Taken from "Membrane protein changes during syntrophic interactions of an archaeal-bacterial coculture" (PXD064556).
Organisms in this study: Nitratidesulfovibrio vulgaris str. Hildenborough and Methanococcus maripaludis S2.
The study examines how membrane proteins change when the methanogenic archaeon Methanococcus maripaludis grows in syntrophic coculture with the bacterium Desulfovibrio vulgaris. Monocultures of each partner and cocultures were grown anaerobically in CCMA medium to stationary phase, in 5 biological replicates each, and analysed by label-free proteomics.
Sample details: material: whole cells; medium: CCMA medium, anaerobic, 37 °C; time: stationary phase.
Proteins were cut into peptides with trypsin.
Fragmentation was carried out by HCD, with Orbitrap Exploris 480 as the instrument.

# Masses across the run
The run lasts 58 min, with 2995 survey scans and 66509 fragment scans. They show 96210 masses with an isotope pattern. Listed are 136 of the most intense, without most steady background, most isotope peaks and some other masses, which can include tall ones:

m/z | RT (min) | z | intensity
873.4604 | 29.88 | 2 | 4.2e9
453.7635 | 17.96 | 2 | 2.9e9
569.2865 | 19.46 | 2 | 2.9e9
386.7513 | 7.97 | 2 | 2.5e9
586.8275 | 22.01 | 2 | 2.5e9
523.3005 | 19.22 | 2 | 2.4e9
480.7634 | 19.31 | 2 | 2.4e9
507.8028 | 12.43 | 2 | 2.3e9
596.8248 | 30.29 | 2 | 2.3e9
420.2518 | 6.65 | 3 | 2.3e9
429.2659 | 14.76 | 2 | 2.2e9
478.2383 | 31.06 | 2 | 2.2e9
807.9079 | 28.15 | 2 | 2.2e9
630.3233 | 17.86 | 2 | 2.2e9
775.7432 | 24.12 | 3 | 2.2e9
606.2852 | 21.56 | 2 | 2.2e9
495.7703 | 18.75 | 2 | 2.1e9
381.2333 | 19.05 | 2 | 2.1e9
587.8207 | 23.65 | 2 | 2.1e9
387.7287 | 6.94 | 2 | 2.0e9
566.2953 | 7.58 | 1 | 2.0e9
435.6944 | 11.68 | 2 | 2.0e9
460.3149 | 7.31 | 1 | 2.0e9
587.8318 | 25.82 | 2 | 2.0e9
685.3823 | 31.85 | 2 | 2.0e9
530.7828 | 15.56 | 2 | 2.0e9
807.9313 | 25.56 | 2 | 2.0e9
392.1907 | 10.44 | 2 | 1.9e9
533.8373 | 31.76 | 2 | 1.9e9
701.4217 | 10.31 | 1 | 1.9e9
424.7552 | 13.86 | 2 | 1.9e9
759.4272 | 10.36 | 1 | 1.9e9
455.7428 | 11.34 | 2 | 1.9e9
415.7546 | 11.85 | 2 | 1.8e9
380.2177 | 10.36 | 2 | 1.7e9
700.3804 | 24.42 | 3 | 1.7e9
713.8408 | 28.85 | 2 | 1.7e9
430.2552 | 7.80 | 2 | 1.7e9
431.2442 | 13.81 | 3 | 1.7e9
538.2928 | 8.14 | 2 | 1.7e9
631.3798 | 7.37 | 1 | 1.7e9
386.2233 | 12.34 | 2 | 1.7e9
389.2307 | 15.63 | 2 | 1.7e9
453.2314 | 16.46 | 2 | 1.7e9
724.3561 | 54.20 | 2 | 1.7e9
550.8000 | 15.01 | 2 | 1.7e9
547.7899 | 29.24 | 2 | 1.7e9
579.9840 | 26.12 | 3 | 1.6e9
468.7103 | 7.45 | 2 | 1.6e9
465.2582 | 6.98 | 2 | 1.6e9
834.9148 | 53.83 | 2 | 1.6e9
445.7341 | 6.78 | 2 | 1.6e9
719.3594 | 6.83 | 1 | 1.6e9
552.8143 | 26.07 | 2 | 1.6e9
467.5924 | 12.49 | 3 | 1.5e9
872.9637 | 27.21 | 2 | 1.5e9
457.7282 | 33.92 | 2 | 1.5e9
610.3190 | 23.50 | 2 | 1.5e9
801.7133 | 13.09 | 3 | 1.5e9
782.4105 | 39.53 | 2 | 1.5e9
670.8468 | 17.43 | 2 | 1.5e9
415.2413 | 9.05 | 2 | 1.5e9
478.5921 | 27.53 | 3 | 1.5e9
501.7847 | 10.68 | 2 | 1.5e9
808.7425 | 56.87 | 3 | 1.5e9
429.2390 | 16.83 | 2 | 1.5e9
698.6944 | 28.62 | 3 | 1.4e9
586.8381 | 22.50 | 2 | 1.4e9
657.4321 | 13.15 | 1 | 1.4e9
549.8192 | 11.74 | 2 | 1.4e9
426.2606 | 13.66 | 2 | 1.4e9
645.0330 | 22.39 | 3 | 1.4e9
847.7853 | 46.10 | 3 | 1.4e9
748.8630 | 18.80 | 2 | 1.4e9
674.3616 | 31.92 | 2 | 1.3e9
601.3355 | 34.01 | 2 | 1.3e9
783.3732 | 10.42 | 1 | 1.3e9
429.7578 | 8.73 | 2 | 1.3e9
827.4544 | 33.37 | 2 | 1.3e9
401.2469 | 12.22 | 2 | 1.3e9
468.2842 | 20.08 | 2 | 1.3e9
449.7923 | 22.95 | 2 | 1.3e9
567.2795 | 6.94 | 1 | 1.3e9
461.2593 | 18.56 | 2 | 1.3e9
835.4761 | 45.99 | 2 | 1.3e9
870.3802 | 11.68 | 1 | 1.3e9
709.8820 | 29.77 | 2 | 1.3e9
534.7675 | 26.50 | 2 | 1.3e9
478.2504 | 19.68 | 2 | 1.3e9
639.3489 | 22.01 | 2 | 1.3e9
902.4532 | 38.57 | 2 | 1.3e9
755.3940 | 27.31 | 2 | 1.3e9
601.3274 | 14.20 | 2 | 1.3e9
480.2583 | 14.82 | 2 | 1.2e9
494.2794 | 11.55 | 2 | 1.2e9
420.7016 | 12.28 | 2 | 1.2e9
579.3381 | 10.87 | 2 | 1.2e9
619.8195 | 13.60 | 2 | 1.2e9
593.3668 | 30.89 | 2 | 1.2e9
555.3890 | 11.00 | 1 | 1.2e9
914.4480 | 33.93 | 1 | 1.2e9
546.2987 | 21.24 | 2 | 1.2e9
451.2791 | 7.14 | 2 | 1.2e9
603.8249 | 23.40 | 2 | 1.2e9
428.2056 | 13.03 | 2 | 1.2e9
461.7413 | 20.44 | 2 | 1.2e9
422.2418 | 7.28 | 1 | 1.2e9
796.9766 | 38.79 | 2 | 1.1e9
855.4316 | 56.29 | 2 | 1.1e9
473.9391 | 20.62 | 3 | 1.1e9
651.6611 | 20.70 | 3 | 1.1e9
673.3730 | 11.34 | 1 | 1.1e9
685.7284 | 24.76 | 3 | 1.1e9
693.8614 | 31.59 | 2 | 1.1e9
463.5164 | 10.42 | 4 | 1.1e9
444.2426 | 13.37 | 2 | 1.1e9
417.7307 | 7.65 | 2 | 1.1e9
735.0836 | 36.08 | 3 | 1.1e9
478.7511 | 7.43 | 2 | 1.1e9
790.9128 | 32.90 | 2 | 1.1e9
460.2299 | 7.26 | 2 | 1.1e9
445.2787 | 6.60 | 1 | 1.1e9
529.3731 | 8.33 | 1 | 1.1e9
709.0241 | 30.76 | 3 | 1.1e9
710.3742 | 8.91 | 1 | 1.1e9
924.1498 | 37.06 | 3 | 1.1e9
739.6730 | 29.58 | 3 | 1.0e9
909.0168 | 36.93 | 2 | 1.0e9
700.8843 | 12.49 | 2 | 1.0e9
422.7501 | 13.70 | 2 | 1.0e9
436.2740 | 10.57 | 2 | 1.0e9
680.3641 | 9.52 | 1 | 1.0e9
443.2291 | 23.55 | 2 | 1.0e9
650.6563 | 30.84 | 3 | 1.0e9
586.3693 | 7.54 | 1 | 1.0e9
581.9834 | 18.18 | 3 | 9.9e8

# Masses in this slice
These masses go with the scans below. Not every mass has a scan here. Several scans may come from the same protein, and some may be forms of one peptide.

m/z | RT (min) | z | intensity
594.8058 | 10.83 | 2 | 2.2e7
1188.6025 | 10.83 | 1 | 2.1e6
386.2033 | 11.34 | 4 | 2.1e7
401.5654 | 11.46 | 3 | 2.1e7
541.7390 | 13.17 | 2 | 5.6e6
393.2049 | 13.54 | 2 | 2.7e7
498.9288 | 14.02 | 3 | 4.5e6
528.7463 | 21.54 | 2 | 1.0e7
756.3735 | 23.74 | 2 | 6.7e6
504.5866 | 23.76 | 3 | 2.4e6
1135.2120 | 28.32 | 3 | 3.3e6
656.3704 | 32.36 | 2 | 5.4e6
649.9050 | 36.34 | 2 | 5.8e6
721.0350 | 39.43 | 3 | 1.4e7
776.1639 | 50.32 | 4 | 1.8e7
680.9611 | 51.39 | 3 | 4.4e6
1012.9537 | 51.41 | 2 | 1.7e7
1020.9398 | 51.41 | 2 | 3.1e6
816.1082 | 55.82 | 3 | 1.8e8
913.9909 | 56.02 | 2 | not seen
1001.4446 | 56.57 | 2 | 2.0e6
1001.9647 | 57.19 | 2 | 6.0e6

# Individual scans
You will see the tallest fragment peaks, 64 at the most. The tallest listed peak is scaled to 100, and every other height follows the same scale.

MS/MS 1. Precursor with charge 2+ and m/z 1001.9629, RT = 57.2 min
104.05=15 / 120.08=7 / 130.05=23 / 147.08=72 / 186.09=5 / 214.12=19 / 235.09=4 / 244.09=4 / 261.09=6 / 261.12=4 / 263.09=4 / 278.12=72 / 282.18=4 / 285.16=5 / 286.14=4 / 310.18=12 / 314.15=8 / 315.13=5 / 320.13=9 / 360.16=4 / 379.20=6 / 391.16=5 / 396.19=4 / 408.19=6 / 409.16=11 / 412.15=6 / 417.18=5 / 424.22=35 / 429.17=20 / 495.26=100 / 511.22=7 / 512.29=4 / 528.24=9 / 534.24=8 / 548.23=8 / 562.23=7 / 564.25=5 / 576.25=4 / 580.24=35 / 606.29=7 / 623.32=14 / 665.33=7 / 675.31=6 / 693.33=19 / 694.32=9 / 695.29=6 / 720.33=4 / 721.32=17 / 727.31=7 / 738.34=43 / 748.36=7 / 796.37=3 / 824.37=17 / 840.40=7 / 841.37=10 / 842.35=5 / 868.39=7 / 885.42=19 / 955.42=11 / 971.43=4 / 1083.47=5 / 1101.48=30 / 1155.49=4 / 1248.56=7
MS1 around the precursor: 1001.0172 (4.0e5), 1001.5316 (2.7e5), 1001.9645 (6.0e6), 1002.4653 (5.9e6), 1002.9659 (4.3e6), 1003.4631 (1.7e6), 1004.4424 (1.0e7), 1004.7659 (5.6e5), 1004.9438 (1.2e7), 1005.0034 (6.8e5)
Matched peaks: y1 +Q (147.08); y2 +M (278.12); y3 +M (409.16); y7 (841.37); y9 +PY (1101.48); y10 +F (1248.56); y1-17 (130.05); y2-17 (261.09); y9-18 (1083.47); b3-17 (310.18); b4-17 (424.22); b5-17 (495.26); b6-17 (623.32); b7-17 (738.34); b8-17 (885.42); internal NA (186.09); internal VN (214.12); internal MM-28 (235.09); internal QD (244.09); internal PY (261.12); internal MM (263.09); internal VNA (285.16); internal GDL (286.14); internal NAQ (314.15); internal AQD (315.13); internal FGD (320.13); internal DFP (360.16); internal QDF (391.16); internal FPY (408.19); internal GDLM (417.18); internal NAQD (429.17); internal PYFGD (580.24); internal PYFGDL (693.33); immonium M (104.05); immonium F (120.08)
Assignment: QVVNAQDFPYFGDLMMQ (90%)
Source protein: Oligopeptide/dipeptide ABC transporter, periplasmic oligopeptide/dipeptide-binding protein (DVU_0169, Q72FP4, Nitratidesulfovibrio vulgaris)

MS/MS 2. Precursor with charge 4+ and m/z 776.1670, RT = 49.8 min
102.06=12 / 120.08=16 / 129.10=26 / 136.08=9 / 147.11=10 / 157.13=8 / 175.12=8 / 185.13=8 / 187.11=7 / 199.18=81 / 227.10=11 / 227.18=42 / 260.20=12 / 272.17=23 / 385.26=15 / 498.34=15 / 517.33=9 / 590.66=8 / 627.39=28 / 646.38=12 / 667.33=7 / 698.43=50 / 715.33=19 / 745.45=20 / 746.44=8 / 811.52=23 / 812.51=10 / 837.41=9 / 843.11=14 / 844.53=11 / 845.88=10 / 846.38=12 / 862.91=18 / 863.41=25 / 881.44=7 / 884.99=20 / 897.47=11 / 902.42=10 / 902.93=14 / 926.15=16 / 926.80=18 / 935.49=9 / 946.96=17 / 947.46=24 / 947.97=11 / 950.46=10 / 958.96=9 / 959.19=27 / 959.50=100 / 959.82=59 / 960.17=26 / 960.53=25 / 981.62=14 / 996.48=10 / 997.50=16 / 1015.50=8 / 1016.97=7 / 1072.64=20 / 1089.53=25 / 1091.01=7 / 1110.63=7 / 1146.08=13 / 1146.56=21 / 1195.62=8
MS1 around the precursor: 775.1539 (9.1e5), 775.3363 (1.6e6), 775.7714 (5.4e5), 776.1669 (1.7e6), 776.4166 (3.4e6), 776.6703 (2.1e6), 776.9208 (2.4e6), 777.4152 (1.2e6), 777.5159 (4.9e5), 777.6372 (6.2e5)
Matched peaks: y1 +K (147.11); y2 +L (260.20); y4 +KE (517.33); y5 +E (646.38); y6 +V (745.45); y7 +V (844.53); y9 +ID (1072.64); y15^2+ (884.99); y16^2+ +T (935.49); y23^3+ (926.15); b2 +II (227.18); b16^2+ (958.96); b17^2+ +L (1015.50); y1-18 (129.10); b16-17^2+ (950.46); a2 (199.18); immonium E (102.06); immonium F (120.08); immonium Y (136.08)
Assignment: IIVSYHDFEKTPEIDELIDVVEKELK (90%)
Source protein: 3-dehydroquinate dehydratase (aroD, Q6LXF7, Methanococcus maripaludis)
Another precursor seems to contribute: KDEAEAAPSKEYIYEPAVEGLLAELLPR (4+), giving y1 (175.12); y2 (272.17); y3 (385.26); y4 (498.34); y5 (627.39); y6 (698.43); b7 (715.33)

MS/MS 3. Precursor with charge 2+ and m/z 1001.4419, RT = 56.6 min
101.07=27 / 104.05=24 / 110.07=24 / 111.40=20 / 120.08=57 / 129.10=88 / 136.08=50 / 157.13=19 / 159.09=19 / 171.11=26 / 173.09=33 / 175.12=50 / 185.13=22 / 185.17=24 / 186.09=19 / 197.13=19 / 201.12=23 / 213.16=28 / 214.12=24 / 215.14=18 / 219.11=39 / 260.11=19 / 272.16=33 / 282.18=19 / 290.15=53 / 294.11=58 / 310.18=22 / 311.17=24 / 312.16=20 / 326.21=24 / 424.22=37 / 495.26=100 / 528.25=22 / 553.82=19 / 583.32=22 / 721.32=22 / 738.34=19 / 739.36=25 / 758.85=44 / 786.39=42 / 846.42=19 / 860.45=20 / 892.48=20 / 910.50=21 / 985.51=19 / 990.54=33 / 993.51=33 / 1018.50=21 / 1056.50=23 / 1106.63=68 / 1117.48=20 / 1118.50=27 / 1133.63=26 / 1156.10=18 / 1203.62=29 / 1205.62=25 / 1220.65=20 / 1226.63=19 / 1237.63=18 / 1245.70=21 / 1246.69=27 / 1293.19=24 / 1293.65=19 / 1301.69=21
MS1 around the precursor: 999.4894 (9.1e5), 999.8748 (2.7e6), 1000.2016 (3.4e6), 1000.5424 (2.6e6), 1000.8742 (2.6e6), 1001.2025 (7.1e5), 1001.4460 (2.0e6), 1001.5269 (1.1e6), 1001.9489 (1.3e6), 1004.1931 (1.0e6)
Matched peaks: y2 +M[Oxidation]Q (294.11); y9 (1117.48); b3 +[Gln->pyro-Glu]-QVV (310.18); b4 +N (424.22); b5 +A (495.26); b7 +QD (738.34); b7-17 (721.32); a3 (282.18); immonium Q (101.07); immonium M (104.05); immonium F (120.08); immonium Y (136.08)
Assignment: [Gln->pyro-Glu]-QVVNAQDFPYFGDLMM[Oxidation]Q (85%)
Source protein: Oligopeptide/dipeptide ABC transporter, periplasmic oligopeptide/dipeptide-binding protein (DVU_0169, Q72FP4, Nitratidesulfovibrio vulgaris)

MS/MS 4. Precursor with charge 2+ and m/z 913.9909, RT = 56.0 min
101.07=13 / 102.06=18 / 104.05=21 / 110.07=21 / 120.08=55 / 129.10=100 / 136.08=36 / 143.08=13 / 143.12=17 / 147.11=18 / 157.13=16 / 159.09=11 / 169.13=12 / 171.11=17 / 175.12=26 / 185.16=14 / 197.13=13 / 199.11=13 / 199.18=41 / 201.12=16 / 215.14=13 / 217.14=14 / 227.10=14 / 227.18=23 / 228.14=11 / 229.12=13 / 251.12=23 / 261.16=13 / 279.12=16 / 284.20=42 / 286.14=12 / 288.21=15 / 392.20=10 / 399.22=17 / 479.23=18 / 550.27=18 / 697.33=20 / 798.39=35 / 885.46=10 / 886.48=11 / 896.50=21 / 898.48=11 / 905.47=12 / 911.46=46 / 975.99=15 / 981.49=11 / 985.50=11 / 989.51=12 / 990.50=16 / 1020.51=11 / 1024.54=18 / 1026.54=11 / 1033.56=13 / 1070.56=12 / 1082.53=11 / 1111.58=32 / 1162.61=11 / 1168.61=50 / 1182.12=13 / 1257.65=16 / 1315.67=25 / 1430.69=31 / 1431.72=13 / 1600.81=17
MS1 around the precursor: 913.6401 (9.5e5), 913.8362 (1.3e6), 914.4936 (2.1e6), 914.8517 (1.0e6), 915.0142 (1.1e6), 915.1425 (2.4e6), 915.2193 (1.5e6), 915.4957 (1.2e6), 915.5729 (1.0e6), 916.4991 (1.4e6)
Matched peaks: y1 +K (147.11); y3 +GG (261.16); y4 +M (392.20); y5 +S (479.23); y6 +A (550.27); y7 +F (697.33); y8 +T (798.39); y9 +L (911.46); y10 +I (1024.54); y11 +S (1111.58); y12 +G (1168.61); y13 +F (1315.67); y14 +D (1430.69); y16 +GL (1600.81); b2 +IL (227.18); b3 +G (284.20); y1-18 (129.10); a2 (199.18); prec-17^2+ (905.47); internal LG-28 (143.12); internal LG (171.11); internal LT-18 (197.13); internal SI (201.12); internal LT (215.14); internal LD (229.12); internal GLD (286.14); internal LGLD (399.22); immonium M (104.05); immonium F (120.08)
Assignment: ILGLDFGSILTFASMGGK (99%)
Source protein: 3-dehydroquinate dehydratase (aroD, Q6LXF7, Methanococcus maripaludis)

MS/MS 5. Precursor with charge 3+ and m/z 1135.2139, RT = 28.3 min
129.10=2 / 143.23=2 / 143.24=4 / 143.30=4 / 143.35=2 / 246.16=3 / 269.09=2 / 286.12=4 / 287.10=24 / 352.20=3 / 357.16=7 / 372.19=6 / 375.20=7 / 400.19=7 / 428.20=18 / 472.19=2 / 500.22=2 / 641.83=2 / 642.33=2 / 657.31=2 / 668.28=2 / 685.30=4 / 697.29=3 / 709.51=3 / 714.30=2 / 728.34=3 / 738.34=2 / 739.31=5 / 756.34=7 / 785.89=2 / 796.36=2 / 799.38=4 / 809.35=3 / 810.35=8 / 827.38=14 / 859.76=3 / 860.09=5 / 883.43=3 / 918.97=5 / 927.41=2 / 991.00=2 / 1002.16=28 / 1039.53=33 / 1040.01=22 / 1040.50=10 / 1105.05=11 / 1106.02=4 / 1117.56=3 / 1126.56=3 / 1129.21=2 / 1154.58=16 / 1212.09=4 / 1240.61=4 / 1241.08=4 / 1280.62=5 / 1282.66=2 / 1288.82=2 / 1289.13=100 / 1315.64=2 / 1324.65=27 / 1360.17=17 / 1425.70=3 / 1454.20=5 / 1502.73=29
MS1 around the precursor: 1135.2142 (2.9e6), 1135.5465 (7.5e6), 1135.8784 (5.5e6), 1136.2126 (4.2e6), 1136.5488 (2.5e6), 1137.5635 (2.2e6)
Matched peaks: y2 +AR (246.16); y3 +E (375.20); y13 (1282.66); y13^2+ (641.83); y19^2+ (918.97); y21^2+ +GS (991.00); y22^2+ +P (1039.53); y23^2+ +M (1105.05); y24^2+ +V (1154.58); y25^2+ +D (1212.09); y26^2+ +G (1240.61); y27^2+ +P (1289.13); y28^2+ +A (1324.65); y29^2+ +A (1360.17); y30^2+ +M (1425.70); y31^2+ +G (1454.20); y32^2+ +P (1502.73); b3 +DGN (287.10); b4 +L (400.19); b7 +PGM (685.30); b8 +A (756.34); b9 +A (827.38); y27-17^2+ (1280.62); y28-18^2+ (1315.64); b3-18 (269.09); b7-17 (668.28); b8-18 (738.34); b8-17 (739.31); b9-17 (810.35); a4 (372.19); a7 (657.31); a9 (799.38); prec-18^3+ (1129.21); internal PGM (286.12); internal PGMA (357.16); internal PGMAA (428.20); internal PGDVM (500.22)
Assignment: DGNLPGMAAPGDVMPGSPVAGTEAPARAPSAADEAR (90%)
Source protein: DUF4124 domain-containing protein (DVU_1265, Q72CL8, Nitratidesulfovibrio vulgaris)

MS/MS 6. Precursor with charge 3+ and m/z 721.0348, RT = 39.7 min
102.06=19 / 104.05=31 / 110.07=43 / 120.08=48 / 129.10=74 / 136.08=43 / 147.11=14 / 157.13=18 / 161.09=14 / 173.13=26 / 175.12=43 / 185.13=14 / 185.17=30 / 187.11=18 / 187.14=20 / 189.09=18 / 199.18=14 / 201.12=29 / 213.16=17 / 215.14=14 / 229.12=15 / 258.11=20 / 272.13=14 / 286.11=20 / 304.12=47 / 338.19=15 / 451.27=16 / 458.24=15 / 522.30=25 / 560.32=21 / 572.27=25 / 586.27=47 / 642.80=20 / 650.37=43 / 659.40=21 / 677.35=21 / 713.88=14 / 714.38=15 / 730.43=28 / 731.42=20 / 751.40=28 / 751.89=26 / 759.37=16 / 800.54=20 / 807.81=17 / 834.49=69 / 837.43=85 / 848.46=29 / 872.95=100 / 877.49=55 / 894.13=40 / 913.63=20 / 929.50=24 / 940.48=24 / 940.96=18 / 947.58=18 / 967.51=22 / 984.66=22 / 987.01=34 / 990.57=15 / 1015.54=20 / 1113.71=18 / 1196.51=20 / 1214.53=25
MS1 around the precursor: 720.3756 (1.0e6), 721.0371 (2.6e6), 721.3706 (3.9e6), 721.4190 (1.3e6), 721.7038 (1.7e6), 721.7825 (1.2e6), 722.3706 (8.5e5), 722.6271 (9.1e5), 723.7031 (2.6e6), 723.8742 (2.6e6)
Matched peaks: y1 +R (175.12); y5 (560.32); y6 +V (659.40); y7 +A (730.43); y8 +F (877.49); y9 +L (990.57); y14^2+ (837.43); y17^2+ +PMQ (1015.54); b9^2+ (586.27); b10^2+ +L (642.80); immonium M (104.05); immonium H (110.07); immonium F (120.08)
Assignment: MPMQDRFQHLFAVISGQR (90%)
Source protein: Cytoplasmic protein (DVU_2026, Q72AG9, Nitratidesulfovibrio vulgaris)

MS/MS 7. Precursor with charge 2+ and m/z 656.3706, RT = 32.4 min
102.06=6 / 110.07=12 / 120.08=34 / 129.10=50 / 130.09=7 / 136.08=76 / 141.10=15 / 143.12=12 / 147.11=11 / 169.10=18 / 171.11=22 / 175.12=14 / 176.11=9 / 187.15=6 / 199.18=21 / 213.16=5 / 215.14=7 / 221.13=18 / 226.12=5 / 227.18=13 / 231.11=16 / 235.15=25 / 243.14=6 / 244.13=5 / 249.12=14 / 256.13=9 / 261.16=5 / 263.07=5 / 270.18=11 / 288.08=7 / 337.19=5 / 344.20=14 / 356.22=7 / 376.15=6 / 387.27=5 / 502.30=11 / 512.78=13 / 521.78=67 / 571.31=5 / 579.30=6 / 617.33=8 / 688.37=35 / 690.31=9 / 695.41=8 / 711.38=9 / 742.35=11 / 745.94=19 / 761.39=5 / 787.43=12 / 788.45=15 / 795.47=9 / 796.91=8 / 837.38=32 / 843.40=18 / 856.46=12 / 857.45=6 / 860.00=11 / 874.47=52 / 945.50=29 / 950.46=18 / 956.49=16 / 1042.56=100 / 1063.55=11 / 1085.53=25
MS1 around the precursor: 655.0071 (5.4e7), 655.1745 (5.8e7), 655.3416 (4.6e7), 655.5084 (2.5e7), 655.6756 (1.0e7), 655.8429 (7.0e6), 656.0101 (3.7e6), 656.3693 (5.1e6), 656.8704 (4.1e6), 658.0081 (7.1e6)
Matched peaks: y1 +R (175.12); y3 +LV (387.27); y4 +D (502.30); y5 +D (617.33); y6 +A (688.37); y7 +V (787.43); y8 +S (874.47); y9 +A (945.50); y10 +P (1042.56); y10^2+ (521.78); y11^2+ +V (571.31); b2 +GL (171.11); b3 +V (270.18); b8 (695.41); y8-18 (856.46); y10-18^2+ (512.78); a2 (143.12); internal PAS (256.13)
Assignment: GLVPASVADDLVR (99%)
Source protein: DUF4124 domain-containing protein (DVU_1265, Q72CL8, Nitratidesulfovibrio vulgaris)
Another precursor seems to contribute: ILELTYEQFR (2+), giving b2 (227.18); b3 (356.22); y5 (742.35); y6 (843.40); y7 (956.49); y8 (1085.53)

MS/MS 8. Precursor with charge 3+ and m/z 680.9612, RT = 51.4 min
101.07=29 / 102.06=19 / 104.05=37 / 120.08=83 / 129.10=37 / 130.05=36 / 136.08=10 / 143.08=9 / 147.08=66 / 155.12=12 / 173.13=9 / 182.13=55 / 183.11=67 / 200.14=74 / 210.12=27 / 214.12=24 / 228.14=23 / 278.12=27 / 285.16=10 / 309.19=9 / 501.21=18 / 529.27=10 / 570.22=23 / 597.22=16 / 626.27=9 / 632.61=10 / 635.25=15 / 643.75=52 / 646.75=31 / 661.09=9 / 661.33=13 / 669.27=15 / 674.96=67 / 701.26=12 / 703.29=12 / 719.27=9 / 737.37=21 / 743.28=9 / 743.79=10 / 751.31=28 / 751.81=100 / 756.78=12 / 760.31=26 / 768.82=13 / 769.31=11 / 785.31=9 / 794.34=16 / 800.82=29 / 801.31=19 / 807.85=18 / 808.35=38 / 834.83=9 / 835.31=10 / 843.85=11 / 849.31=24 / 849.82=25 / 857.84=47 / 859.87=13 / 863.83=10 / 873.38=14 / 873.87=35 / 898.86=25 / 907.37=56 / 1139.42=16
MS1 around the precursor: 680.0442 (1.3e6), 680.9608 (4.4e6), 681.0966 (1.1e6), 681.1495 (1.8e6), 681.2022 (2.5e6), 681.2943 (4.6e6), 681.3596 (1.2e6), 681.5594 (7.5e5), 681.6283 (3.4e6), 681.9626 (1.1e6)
Matched peaks: y1 +Q (147.08); y2 +M (278.12); y9 (1139.42); b2 +QV (228.14); y1-17 (130.05); b2-18 (210.12); b3-18 (309.19); b7-18 (737.37); a1 (101.07); a2 (200.14); prec-18^3+ (674.96); internal VNA (285.16); immonium M (104.05); immonium F (120.08); immonium Y (136.08)
Assignment: QVVNAQDFPYFGDLMMQ, carrying a potassium ion in place of a proton (+37.956 Da) at an undetermined site (40%)
Source protein: Oligopeptide/dipeptide ABC transporter, periplasmic oligopeptide/dipeptide-binding protein (DVU_0169, Q72FP4, Nitratidesulfovibrio vulgaris), if the peptide is right

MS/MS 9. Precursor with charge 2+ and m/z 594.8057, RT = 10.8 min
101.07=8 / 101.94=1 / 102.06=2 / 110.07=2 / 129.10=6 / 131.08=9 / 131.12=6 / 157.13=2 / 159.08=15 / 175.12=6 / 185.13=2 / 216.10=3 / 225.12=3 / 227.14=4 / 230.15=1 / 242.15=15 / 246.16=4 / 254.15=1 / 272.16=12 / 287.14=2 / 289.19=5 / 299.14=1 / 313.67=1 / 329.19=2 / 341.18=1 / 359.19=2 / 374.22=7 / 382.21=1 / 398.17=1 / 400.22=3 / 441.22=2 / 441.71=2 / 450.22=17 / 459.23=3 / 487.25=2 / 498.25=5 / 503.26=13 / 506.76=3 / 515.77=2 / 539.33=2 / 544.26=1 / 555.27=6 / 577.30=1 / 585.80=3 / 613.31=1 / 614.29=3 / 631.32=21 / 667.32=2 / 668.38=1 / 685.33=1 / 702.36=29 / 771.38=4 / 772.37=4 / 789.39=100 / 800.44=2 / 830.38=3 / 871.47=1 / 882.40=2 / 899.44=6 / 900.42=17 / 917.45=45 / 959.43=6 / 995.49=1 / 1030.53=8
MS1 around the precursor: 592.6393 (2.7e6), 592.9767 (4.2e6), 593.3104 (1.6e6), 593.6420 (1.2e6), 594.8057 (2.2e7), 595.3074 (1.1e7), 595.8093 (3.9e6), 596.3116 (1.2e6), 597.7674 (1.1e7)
Matched peaks: y1 +R (175.12); y2 +A (246.16); y3 +Q (374.22); y4 +E (503.26); y5 +Q (631.32); y6 +A (702.36); y7 +S (789.39); y8 +Q (917.45); y8^2+ (459.23); y9 +L (1030.53); y9^2+ (515.77); b2 +SA (159.08); b3 +L (272.16); b4 +Q (400.22); b5 +S (487.25); y5-18 (613.31); y5-17 (614.29); y6-17 (685.33); y7-18 (771.38); y7-17 (772.37); y8-18 (899.44); y8-17 (900.42); y8-18^2+ (450.22); y9-18^2+ (506.76); b3-18 (254.15); b4-18 (382.21); a2 (131.08); prec-18^2+ (585.80); internal AL-28 (157.13); internal AL (185.13); internal QS (216.10); internal LQ (242.15); internal QSA (287.14); immonium Q (101.07); immonium E (102.06)
Assignment: SALQSAQEQAR (99%)
Source protein: DUF4124 domain-containing protein (DVU_1265, Q72CL8, Nitratidesulfovibrio vulgaris)

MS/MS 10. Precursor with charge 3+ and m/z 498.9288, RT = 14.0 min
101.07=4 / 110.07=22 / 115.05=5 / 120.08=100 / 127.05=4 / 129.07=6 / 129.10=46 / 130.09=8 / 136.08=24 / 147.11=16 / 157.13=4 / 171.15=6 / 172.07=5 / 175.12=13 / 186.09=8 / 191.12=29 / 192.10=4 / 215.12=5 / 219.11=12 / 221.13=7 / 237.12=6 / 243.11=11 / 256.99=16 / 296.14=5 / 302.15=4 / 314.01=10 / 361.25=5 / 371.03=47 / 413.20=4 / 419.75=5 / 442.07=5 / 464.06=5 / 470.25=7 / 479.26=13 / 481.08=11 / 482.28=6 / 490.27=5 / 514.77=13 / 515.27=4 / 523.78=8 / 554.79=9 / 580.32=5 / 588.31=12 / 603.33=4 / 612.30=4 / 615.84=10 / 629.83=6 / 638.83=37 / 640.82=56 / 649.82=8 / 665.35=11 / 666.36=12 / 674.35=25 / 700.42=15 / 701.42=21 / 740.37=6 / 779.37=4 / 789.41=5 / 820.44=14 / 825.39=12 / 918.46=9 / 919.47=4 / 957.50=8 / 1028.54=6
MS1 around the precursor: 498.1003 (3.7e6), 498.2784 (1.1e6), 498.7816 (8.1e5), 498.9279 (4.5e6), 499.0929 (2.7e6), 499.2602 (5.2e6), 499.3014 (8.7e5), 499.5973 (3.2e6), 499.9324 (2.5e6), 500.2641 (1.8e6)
Matched peaks: y1 +K (147.11); y3 +TL (361.25); y7 (820.44); y8 +H (957.50); y8^2+ (479.26); y9 +A (1028.54); y9^2+ (514.77); y10^2+ +F (588.31); y11^2+ +T (638.83); y12^2+ +A (674.35); b2 +FA (219.11); y1-18 (129.10); y1-17 (130.09); y8-18^2+ (470.25); y11-18^2+ (629.83); y12-18^2+ (665.35); b3-18 (302.15); a2 (191.12); internal AHS (296.14); immonium H (110.07); immonium F (120.08)
Assignment: FATFAHSKEDTLK (99%)
Source protein: 3-dehydroquinate dehydratase (aroD, Q6LXF7, Methanococcus maripaludis)

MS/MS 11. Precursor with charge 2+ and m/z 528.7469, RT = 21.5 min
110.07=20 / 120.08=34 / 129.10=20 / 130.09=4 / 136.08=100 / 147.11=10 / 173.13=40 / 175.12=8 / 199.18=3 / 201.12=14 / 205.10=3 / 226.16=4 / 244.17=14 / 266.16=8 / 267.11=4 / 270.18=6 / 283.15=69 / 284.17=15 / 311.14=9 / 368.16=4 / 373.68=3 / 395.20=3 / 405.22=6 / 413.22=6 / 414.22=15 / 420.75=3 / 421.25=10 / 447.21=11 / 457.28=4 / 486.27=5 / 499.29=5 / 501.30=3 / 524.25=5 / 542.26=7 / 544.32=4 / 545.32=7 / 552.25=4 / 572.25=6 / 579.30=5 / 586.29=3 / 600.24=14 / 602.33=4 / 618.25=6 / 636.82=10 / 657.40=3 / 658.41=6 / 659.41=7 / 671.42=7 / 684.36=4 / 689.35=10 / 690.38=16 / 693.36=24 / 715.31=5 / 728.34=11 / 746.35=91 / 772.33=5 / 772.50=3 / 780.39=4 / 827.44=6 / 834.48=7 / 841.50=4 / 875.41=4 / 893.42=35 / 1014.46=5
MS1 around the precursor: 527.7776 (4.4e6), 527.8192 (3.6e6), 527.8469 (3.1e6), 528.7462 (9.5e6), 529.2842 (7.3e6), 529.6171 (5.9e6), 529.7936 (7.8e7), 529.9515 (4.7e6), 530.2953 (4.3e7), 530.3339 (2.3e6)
Matched peaks: y1 +K (147.11); y2 +H (284.17); y3 +E (413.22); y4 +E (542.26); y6 +GF (746.35); y6^2+ (373.68); y7 +F (893.42); y7^2+ (447.21); b2 +YF (311.14); b3 +G (368.16); y1-18 (129.10); y1-17 (130.09); y2-18 (266.16); y3-18 (395.20); y4-18 (524.25); y6-18 (728.34); y7-18 (875.41); a2 (283.15); internal FG (205.10); internal EH (267.11); immonium H (110.07); immonium F (120.08); immonium Y (136.08)
Assignment: YFGFEEHK (99%)
Source protein: Xanthine/uracil permease family (MMP0689, Q6LZE0, Methanococcus maripaludis)

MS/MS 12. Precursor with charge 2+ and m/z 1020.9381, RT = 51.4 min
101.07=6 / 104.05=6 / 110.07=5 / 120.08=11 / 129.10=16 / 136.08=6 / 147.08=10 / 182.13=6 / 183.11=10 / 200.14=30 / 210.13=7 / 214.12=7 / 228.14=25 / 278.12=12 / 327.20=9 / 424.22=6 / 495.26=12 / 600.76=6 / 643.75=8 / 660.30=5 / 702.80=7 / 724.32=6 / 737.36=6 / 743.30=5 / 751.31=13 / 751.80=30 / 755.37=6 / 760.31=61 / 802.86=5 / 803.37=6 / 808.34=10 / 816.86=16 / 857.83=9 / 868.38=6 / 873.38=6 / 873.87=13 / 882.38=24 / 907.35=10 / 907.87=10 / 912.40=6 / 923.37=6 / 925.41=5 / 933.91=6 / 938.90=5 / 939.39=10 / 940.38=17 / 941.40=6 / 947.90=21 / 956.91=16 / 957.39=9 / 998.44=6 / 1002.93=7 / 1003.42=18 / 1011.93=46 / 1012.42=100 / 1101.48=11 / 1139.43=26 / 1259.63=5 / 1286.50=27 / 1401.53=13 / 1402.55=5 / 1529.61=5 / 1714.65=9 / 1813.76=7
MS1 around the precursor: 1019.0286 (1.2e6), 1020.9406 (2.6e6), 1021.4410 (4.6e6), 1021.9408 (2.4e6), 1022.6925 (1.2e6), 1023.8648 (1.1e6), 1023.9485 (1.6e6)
Against scan 1, the neutral mass is about 37.95 Da heavier. The peaks in common include that scan's y1 and y2. Shifted by that mass: scan 1's y9 to 1139.43, y10 to 1286.50.
Matched peaks: y1 +Q (147.08); y2 +M (278.12); y9 (1139.43); y10 +F (1286.50); y11 +D (1401.53); y12 +Q (1529.61); y14 +NA (1714.65); y15 +V (1813.76); b2 +QV (228.14); b3 +V (327.20); b7 (755.37); b2-18 (210.13); b4-17 (424.22); b5-17 (495.26); b7-18 (737.36); a1 (101.07); a2 (200.14); prec-18^2+ (1011.93); prec-17^2+ (1012.42); internal VN (214.12); immonium M (104.05); immonium F (120.08); immonium Y (136.08)
Assignment: QVVNAQDFPYFGDLMMQ plus a potassium ion in place of a proton (+37.956 Da), site not determined (90%)
Source protein: Oligopeptide/dipeptide ABC transporter, periplasmic oligopeptide/dipeptide-binding protein (DVU_0169, Q72FP4, Nitratidesulfovibrio vulgaris)

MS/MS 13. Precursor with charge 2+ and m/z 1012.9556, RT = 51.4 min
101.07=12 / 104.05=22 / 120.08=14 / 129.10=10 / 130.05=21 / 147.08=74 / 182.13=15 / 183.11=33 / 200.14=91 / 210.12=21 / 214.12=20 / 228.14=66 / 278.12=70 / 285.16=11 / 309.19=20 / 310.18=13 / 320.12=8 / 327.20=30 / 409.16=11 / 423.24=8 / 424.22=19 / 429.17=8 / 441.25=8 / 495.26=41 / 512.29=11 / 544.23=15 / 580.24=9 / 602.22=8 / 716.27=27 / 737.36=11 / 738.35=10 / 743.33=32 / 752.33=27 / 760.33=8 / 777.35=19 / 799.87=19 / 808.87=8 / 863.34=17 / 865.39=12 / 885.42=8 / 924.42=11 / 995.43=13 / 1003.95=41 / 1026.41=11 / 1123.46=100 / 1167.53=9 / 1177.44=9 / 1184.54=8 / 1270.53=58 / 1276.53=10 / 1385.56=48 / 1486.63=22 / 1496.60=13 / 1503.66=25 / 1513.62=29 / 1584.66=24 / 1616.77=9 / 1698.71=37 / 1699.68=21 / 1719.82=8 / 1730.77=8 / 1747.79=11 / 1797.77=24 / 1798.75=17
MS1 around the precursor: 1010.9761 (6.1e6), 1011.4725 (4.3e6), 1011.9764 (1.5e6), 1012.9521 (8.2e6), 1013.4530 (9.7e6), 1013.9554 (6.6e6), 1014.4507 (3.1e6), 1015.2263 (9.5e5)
Compared with scan 1, the neutral mass is about 21.99 Da heavier. The peaks in common include scan 1's y1, y2 and y3. Shifted by that mass: that scan's y7 to 863.34, y9 to 1123.46, y10 to 1270.53.
Matched peaks: y1 +Q (147.08); y2 +M (278.12); y3 +M (409.16); y6 +GD[Cation:Na]L (716.27); y7 +F (863.34); y8 +Y (1026.41); y9 +P (1123.46); y10 +F (1270.53); y11 +D (1385.56); y12 +Q (1513.62); y13 +A (1584.66); y14 +N (1698.71); y15 +V (1797.77); b2 +QV (228.14); b3 +V (327.20); b4 +N (441.25); b5 +A (512.29); b13 (1503.66); b15 +LM (1747.79); y1-17 (130.05); y12-17 (1496.60); b2-18 (210.12); b3-18 (309.19); b3-17 (310.18); b4-18 (423.24); b4-17 (424.22); b5-17 (495.26); b7-18 (737.36); b8-17 (885.42); b13-17 (1486.63); b15-17 (1730.77); a1 (101.07); a2 (200.14); prec-18^2+ (1003.95); internal VN (214.12); internal VNA (285.16); internal NAQD (429.17); immonium M (104.05); immonium F (120.08)
Assignment: QVVNAQDFPYFGDLMMQ and a sodium ion in place of a proton (+21.982 Da), position not fixed by the fragments (90%)
Source protein: Oligopeptide/dipeptide ABC transporter, periplasmic oligopeptide/dipeptide-binding protein (DVU_0169, Q72FP4, Nitratidesulfovibrio vulgaris)

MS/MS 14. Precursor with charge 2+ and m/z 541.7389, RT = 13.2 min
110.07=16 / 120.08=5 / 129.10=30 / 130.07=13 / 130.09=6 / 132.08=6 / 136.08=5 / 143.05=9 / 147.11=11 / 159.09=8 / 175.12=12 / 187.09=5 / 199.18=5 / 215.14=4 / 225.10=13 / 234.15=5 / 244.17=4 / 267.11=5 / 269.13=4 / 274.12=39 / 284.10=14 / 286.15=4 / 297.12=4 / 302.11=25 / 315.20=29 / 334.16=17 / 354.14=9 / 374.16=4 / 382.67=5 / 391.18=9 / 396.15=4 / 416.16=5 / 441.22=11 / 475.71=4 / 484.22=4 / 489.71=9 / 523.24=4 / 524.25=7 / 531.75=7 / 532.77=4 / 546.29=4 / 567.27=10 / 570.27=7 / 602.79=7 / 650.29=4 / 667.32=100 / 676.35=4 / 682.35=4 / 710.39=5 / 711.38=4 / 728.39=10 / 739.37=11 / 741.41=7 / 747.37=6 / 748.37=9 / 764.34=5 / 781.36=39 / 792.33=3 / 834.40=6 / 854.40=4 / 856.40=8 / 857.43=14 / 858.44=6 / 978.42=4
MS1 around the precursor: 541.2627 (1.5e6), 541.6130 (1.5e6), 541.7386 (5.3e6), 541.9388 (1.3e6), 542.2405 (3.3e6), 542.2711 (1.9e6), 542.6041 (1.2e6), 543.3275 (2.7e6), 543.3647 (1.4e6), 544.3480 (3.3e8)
Matched peaks: y1 +R (175.12); y3 +HE (441.22); y4 +E (570.27); y5 +P (667.32); y5^2+ (334.16); y6 +N (781.36); y6^2+ (391.18); y7^2+ +W (484.22); b2 +DW (302.11); b3 +N (416.16); y2-18 (286.15); y5-17 (650.29); y6-17 (764.34); y6-17^2+ (382.67); y7-17^2+ (475.71); b2-18 (284.10); a2 (274.12); internal EH (267.11); internal EHE (396.15); immonium H (110.07); immonium W (159.09)
Assignment: DWNPEHER (99%)
Source protein: Bacterial seryl-tRNA synthetase related (MMP0816, Q6LZ13, Methanococcus maripaludis)

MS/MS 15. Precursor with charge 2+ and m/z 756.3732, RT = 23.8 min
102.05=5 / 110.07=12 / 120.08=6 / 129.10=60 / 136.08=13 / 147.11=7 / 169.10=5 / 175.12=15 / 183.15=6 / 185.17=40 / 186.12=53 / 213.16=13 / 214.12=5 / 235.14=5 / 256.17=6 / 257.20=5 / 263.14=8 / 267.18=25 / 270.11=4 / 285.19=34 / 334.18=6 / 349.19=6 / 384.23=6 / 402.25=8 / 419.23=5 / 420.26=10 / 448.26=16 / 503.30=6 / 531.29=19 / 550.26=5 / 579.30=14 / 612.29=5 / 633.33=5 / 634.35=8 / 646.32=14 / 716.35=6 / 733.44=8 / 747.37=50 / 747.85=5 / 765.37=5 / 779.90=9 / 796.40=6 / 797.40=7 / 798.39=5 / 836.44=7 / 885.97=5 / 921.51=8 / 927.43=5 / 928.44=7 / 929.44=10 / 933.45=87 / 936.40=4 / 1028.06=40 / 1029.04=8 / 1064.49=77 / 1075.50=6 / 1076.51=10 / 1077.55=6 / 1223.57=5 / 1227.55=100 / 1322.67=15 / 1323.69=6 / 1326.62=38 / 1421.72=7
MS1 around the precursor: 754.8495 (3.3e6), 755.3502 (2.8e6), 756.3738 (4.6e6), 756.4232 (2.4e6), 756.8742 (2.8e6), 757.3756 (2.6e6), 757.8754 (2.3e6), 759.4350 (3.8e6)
Matched peaks: y1 +R (175.12); y4 +AGV (402.25); y5 +E (531.29); y6 +D (646.32); y7 +T (747.37); y8 +W (933.45); y9 +M (1064.49); y10 +Y (1227.55); y11 +V (1326.62); b2 +GK (186.12); b3 +V (285.19); b4 +Y (448.26); b5 +M (579.30); b2-17 (169.10); b3-18 (267.18); a3 (257.20); a4 (420.26); internal VY-28 (235.14); internal VY (263.14); immonium E (102.05); immonium Y (136.08)
Assignment: GKVYMWTDEAGVR (99%)
Source protein: DUF4124 domain-containing protein (DVU_1265, Q72CL8, Nitratidesulfovibrio vulgaris)

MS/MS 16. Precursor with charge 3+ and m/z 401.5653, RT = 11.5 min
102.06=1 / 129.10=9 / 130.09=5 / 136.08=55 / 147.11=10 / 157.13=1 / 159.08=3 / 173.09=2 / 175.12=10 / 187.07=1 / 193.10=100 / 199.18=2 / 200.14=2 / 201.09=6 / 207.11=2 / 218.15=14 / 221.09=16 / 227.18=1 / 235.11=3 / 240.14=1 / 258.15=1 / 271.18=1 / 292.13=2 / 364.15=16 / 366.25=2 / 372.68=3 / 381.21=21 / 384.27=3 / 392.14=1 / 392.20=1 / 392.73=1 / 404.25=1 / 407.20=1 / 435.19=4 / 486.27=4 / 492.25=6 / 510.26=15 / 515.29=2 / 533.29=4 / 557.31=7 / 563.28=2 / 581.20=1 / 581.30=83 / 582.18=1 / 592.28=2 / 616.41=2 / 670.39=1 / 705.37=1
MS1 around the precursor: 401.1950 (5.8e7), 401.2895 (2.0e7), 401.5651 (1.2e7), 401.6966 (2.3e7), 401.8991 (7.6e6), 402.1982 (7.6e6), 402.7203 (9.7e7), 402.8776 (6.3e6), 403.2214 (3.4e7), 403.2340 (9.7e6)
Matched peaks: y1 +K (147.11); y3 +KE (404.25); y4 +E (533.29); b4 (486.27); b5 +A (557.31); b6 +L (670.39); y1-18 (129.10); y1-17 (130.09); y2-18 (258.15); y4-18 (515.29); immonium E (102.06)
Assignment: TRLDALEKEK (90%)
Source protein: DUF4124 domain-containing protein (DVU_1265, Q72CL8, Nitratidesulfovibrio vulgaris)
Another precursor seems to contribute: GYAEYAK (2+), giving y2 (218.15); b2 (221.09); b3 (292.13); y3 (381.21); y4 (510.26); y5 (581.30)

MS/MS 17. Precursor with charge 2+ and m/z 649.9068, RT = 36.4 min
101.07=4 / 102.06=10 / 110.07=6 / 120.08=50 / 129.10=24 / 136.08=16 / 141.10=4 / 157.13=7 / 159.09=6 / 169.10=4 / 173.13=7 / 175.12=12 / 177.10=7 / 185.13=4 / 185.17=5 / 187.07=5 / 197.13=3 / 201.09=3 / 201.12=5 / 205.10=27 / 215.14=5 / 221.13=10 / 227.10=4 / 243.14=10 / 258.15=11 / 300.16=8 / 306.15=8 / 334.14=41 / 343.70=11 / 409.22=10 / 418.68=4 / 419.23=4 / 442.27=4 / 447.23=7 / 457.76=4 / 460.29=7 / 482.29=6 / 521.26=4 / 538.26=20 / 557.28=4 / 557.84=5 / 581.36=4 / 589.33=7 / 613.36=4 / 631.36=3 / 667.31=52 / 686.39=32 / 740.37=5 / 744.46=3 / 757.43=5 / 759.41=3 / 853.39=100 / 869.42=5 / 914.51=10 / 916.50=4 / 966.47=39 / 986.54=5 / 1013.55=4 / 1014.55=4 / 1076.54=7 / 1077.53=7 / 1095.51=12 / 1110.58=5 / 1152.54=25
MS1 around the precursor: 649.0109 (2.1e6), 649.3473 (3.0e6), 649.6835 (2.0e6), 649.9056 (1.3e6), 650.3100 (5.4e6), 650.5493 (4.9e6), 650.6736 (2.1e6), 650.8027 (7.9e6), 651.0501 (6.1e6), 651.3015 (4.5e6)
Matched peaks: y5 (631.36); y6 +L (744.46); y9^2+ +KEI (557.84); b2 +AL (185.13); b4 +KE (442.27); y2-18 (243.14); y5-18 (613.36); a2 (157.13); immonium E (102.06)
Assignment: ALKEILKEIEL (60%)
Source protein: Bacterial seryl-tRNA synthetase related (MMP0816, Q6LZ13, Methanococcus maripaludis), if the peptide is right
Another precursor seems to contribute: FGELWEESFR (2+), giving y1 (175.12); b2 (205.10); b3 (334.14); y3 (409.22); b4 (447.23); y4 (538.26); y5 (667.31); y6 (853.39); y7 (966.47); y8 (1095.51); y9 (1152.54)

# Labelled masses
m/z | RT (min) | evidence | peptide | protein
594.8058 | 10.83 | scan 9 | SALQSAQEQAR | DUF4124 domain-containing protein (Q72CL8)
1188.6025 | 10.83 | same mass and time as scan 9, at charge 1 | SALQSAQEQAR | DUF4124 domain-containing protein (Q72CL8)
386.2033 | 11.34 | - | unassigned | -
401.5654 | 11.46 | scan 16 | TRLDALEKEK | DUF4124 domain-containing protein (Q72CL8)
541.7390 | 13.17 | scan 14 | DWNPEHER | Bacterial seryl-tRNA synthetase related (Q6LZ13)
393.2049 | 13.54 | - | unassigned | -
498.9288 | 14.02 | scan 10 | FATFAHSKEDTLK | aroD
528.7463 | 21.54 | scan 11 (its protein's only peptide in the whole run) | YFGFEEHK | Xanthine/uracil permease family (Q6LZE0) (rests on one peptide)
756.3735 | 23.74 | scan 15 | GKVYMWTDEAGVR | DUF4124 domain-containing protein (Q72CL8)
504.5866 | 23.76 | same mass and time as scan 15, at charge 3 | GKVYMWTDEAGVR | DUF4124 domain-containing protein (Q72CL8)
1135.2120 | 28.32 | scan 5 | DGNLPGMAAPGDVMPGSPVAGTEAPARAPSAADEAR | DUF4124 domain-containing protein (Q72CL8)
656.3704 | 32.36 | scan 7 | GLVPASVADDLVR | DUF4124 domain-containing protein (Q72CL8)
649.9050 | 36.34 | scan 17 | ALKEILKEIEL (uncertain) | Bacterial seryl-tRNA synthetase related (Q6LZ13), if the peptide is right
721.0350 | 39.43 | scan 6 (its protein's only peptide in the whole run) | MPMQDRFQHLFAVISGQR | Cytoplasmic protein (Q72AG9) (rests on one peptide)
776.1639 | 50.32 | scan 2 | IIVSYHDFEKTPEIDELIDVVEKELK | aroD
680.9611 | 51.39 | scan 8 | QVVNAQDFPYFGDLMMQ with a potassium ion in place of a proton (+37.956 Da); the site is not settled (only a guess) | Oligopeptide/dipeptide ABC transporter, periplasmic oligopeptide/dipeptide-binding protein (Q72FP4), if the peptide is right
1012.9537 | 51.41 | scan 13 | QVVNAQDFPYFGDLMMQ with a sodium ion in place of a proton (+21.982 Da); the site is not settled | Oligopeptide/dipeptide ABC transporter, periplasmic oligopeptide/dipeptide-binding protein (Q72FP4)
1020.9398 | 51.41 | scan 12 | QVVNAQDFPYFGDLMMQ, carrying a potassium ion in place of a proton (+37.956 Da) at an undetermined site | Oligopeptide/dipeptide ABC transporter, periplasmic oligopeptide/dipeptide-binding protein (Q72FP4)
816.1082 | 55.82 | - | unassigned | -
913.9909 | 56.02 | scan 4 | ILGLDFGSILTFASMGGK | aroD
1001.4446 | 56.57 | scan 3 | [Gln->pyro-Glu]-QVVNAQDFPYFGDLMM[Oxidation]Q | Oligopeptide/dipeptide ABC transporter, periplasmic oligopeptide/dipeptide-binding protein (Q72FP4)
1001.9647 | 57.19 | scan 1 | QVVNAQDFPYFGDLMMQ | Oligopeptide/dipeptide ABC transporter, periplasmic oligopeptide/dipeptide-binding protein (Q72FP4)

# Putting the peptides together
- Scans 2, 4 and 10: 3 peptides of 3-dehydroquinate dehydratase (aroD, Q6LXF7, Methanococcus maripaludis). These scans cover residues 111-136, 143-155 and 181-198 of its 218 residues.
- Scans 5, 7, 9, 15 and 16: 5 peptides of DUF4124 domain-containing protein (DVU_1265, Q72CL8, Nitratidesulfovibrio vulgaris). These scans cover residues 30-42, 127-186 and 192-201 of its 249 residues.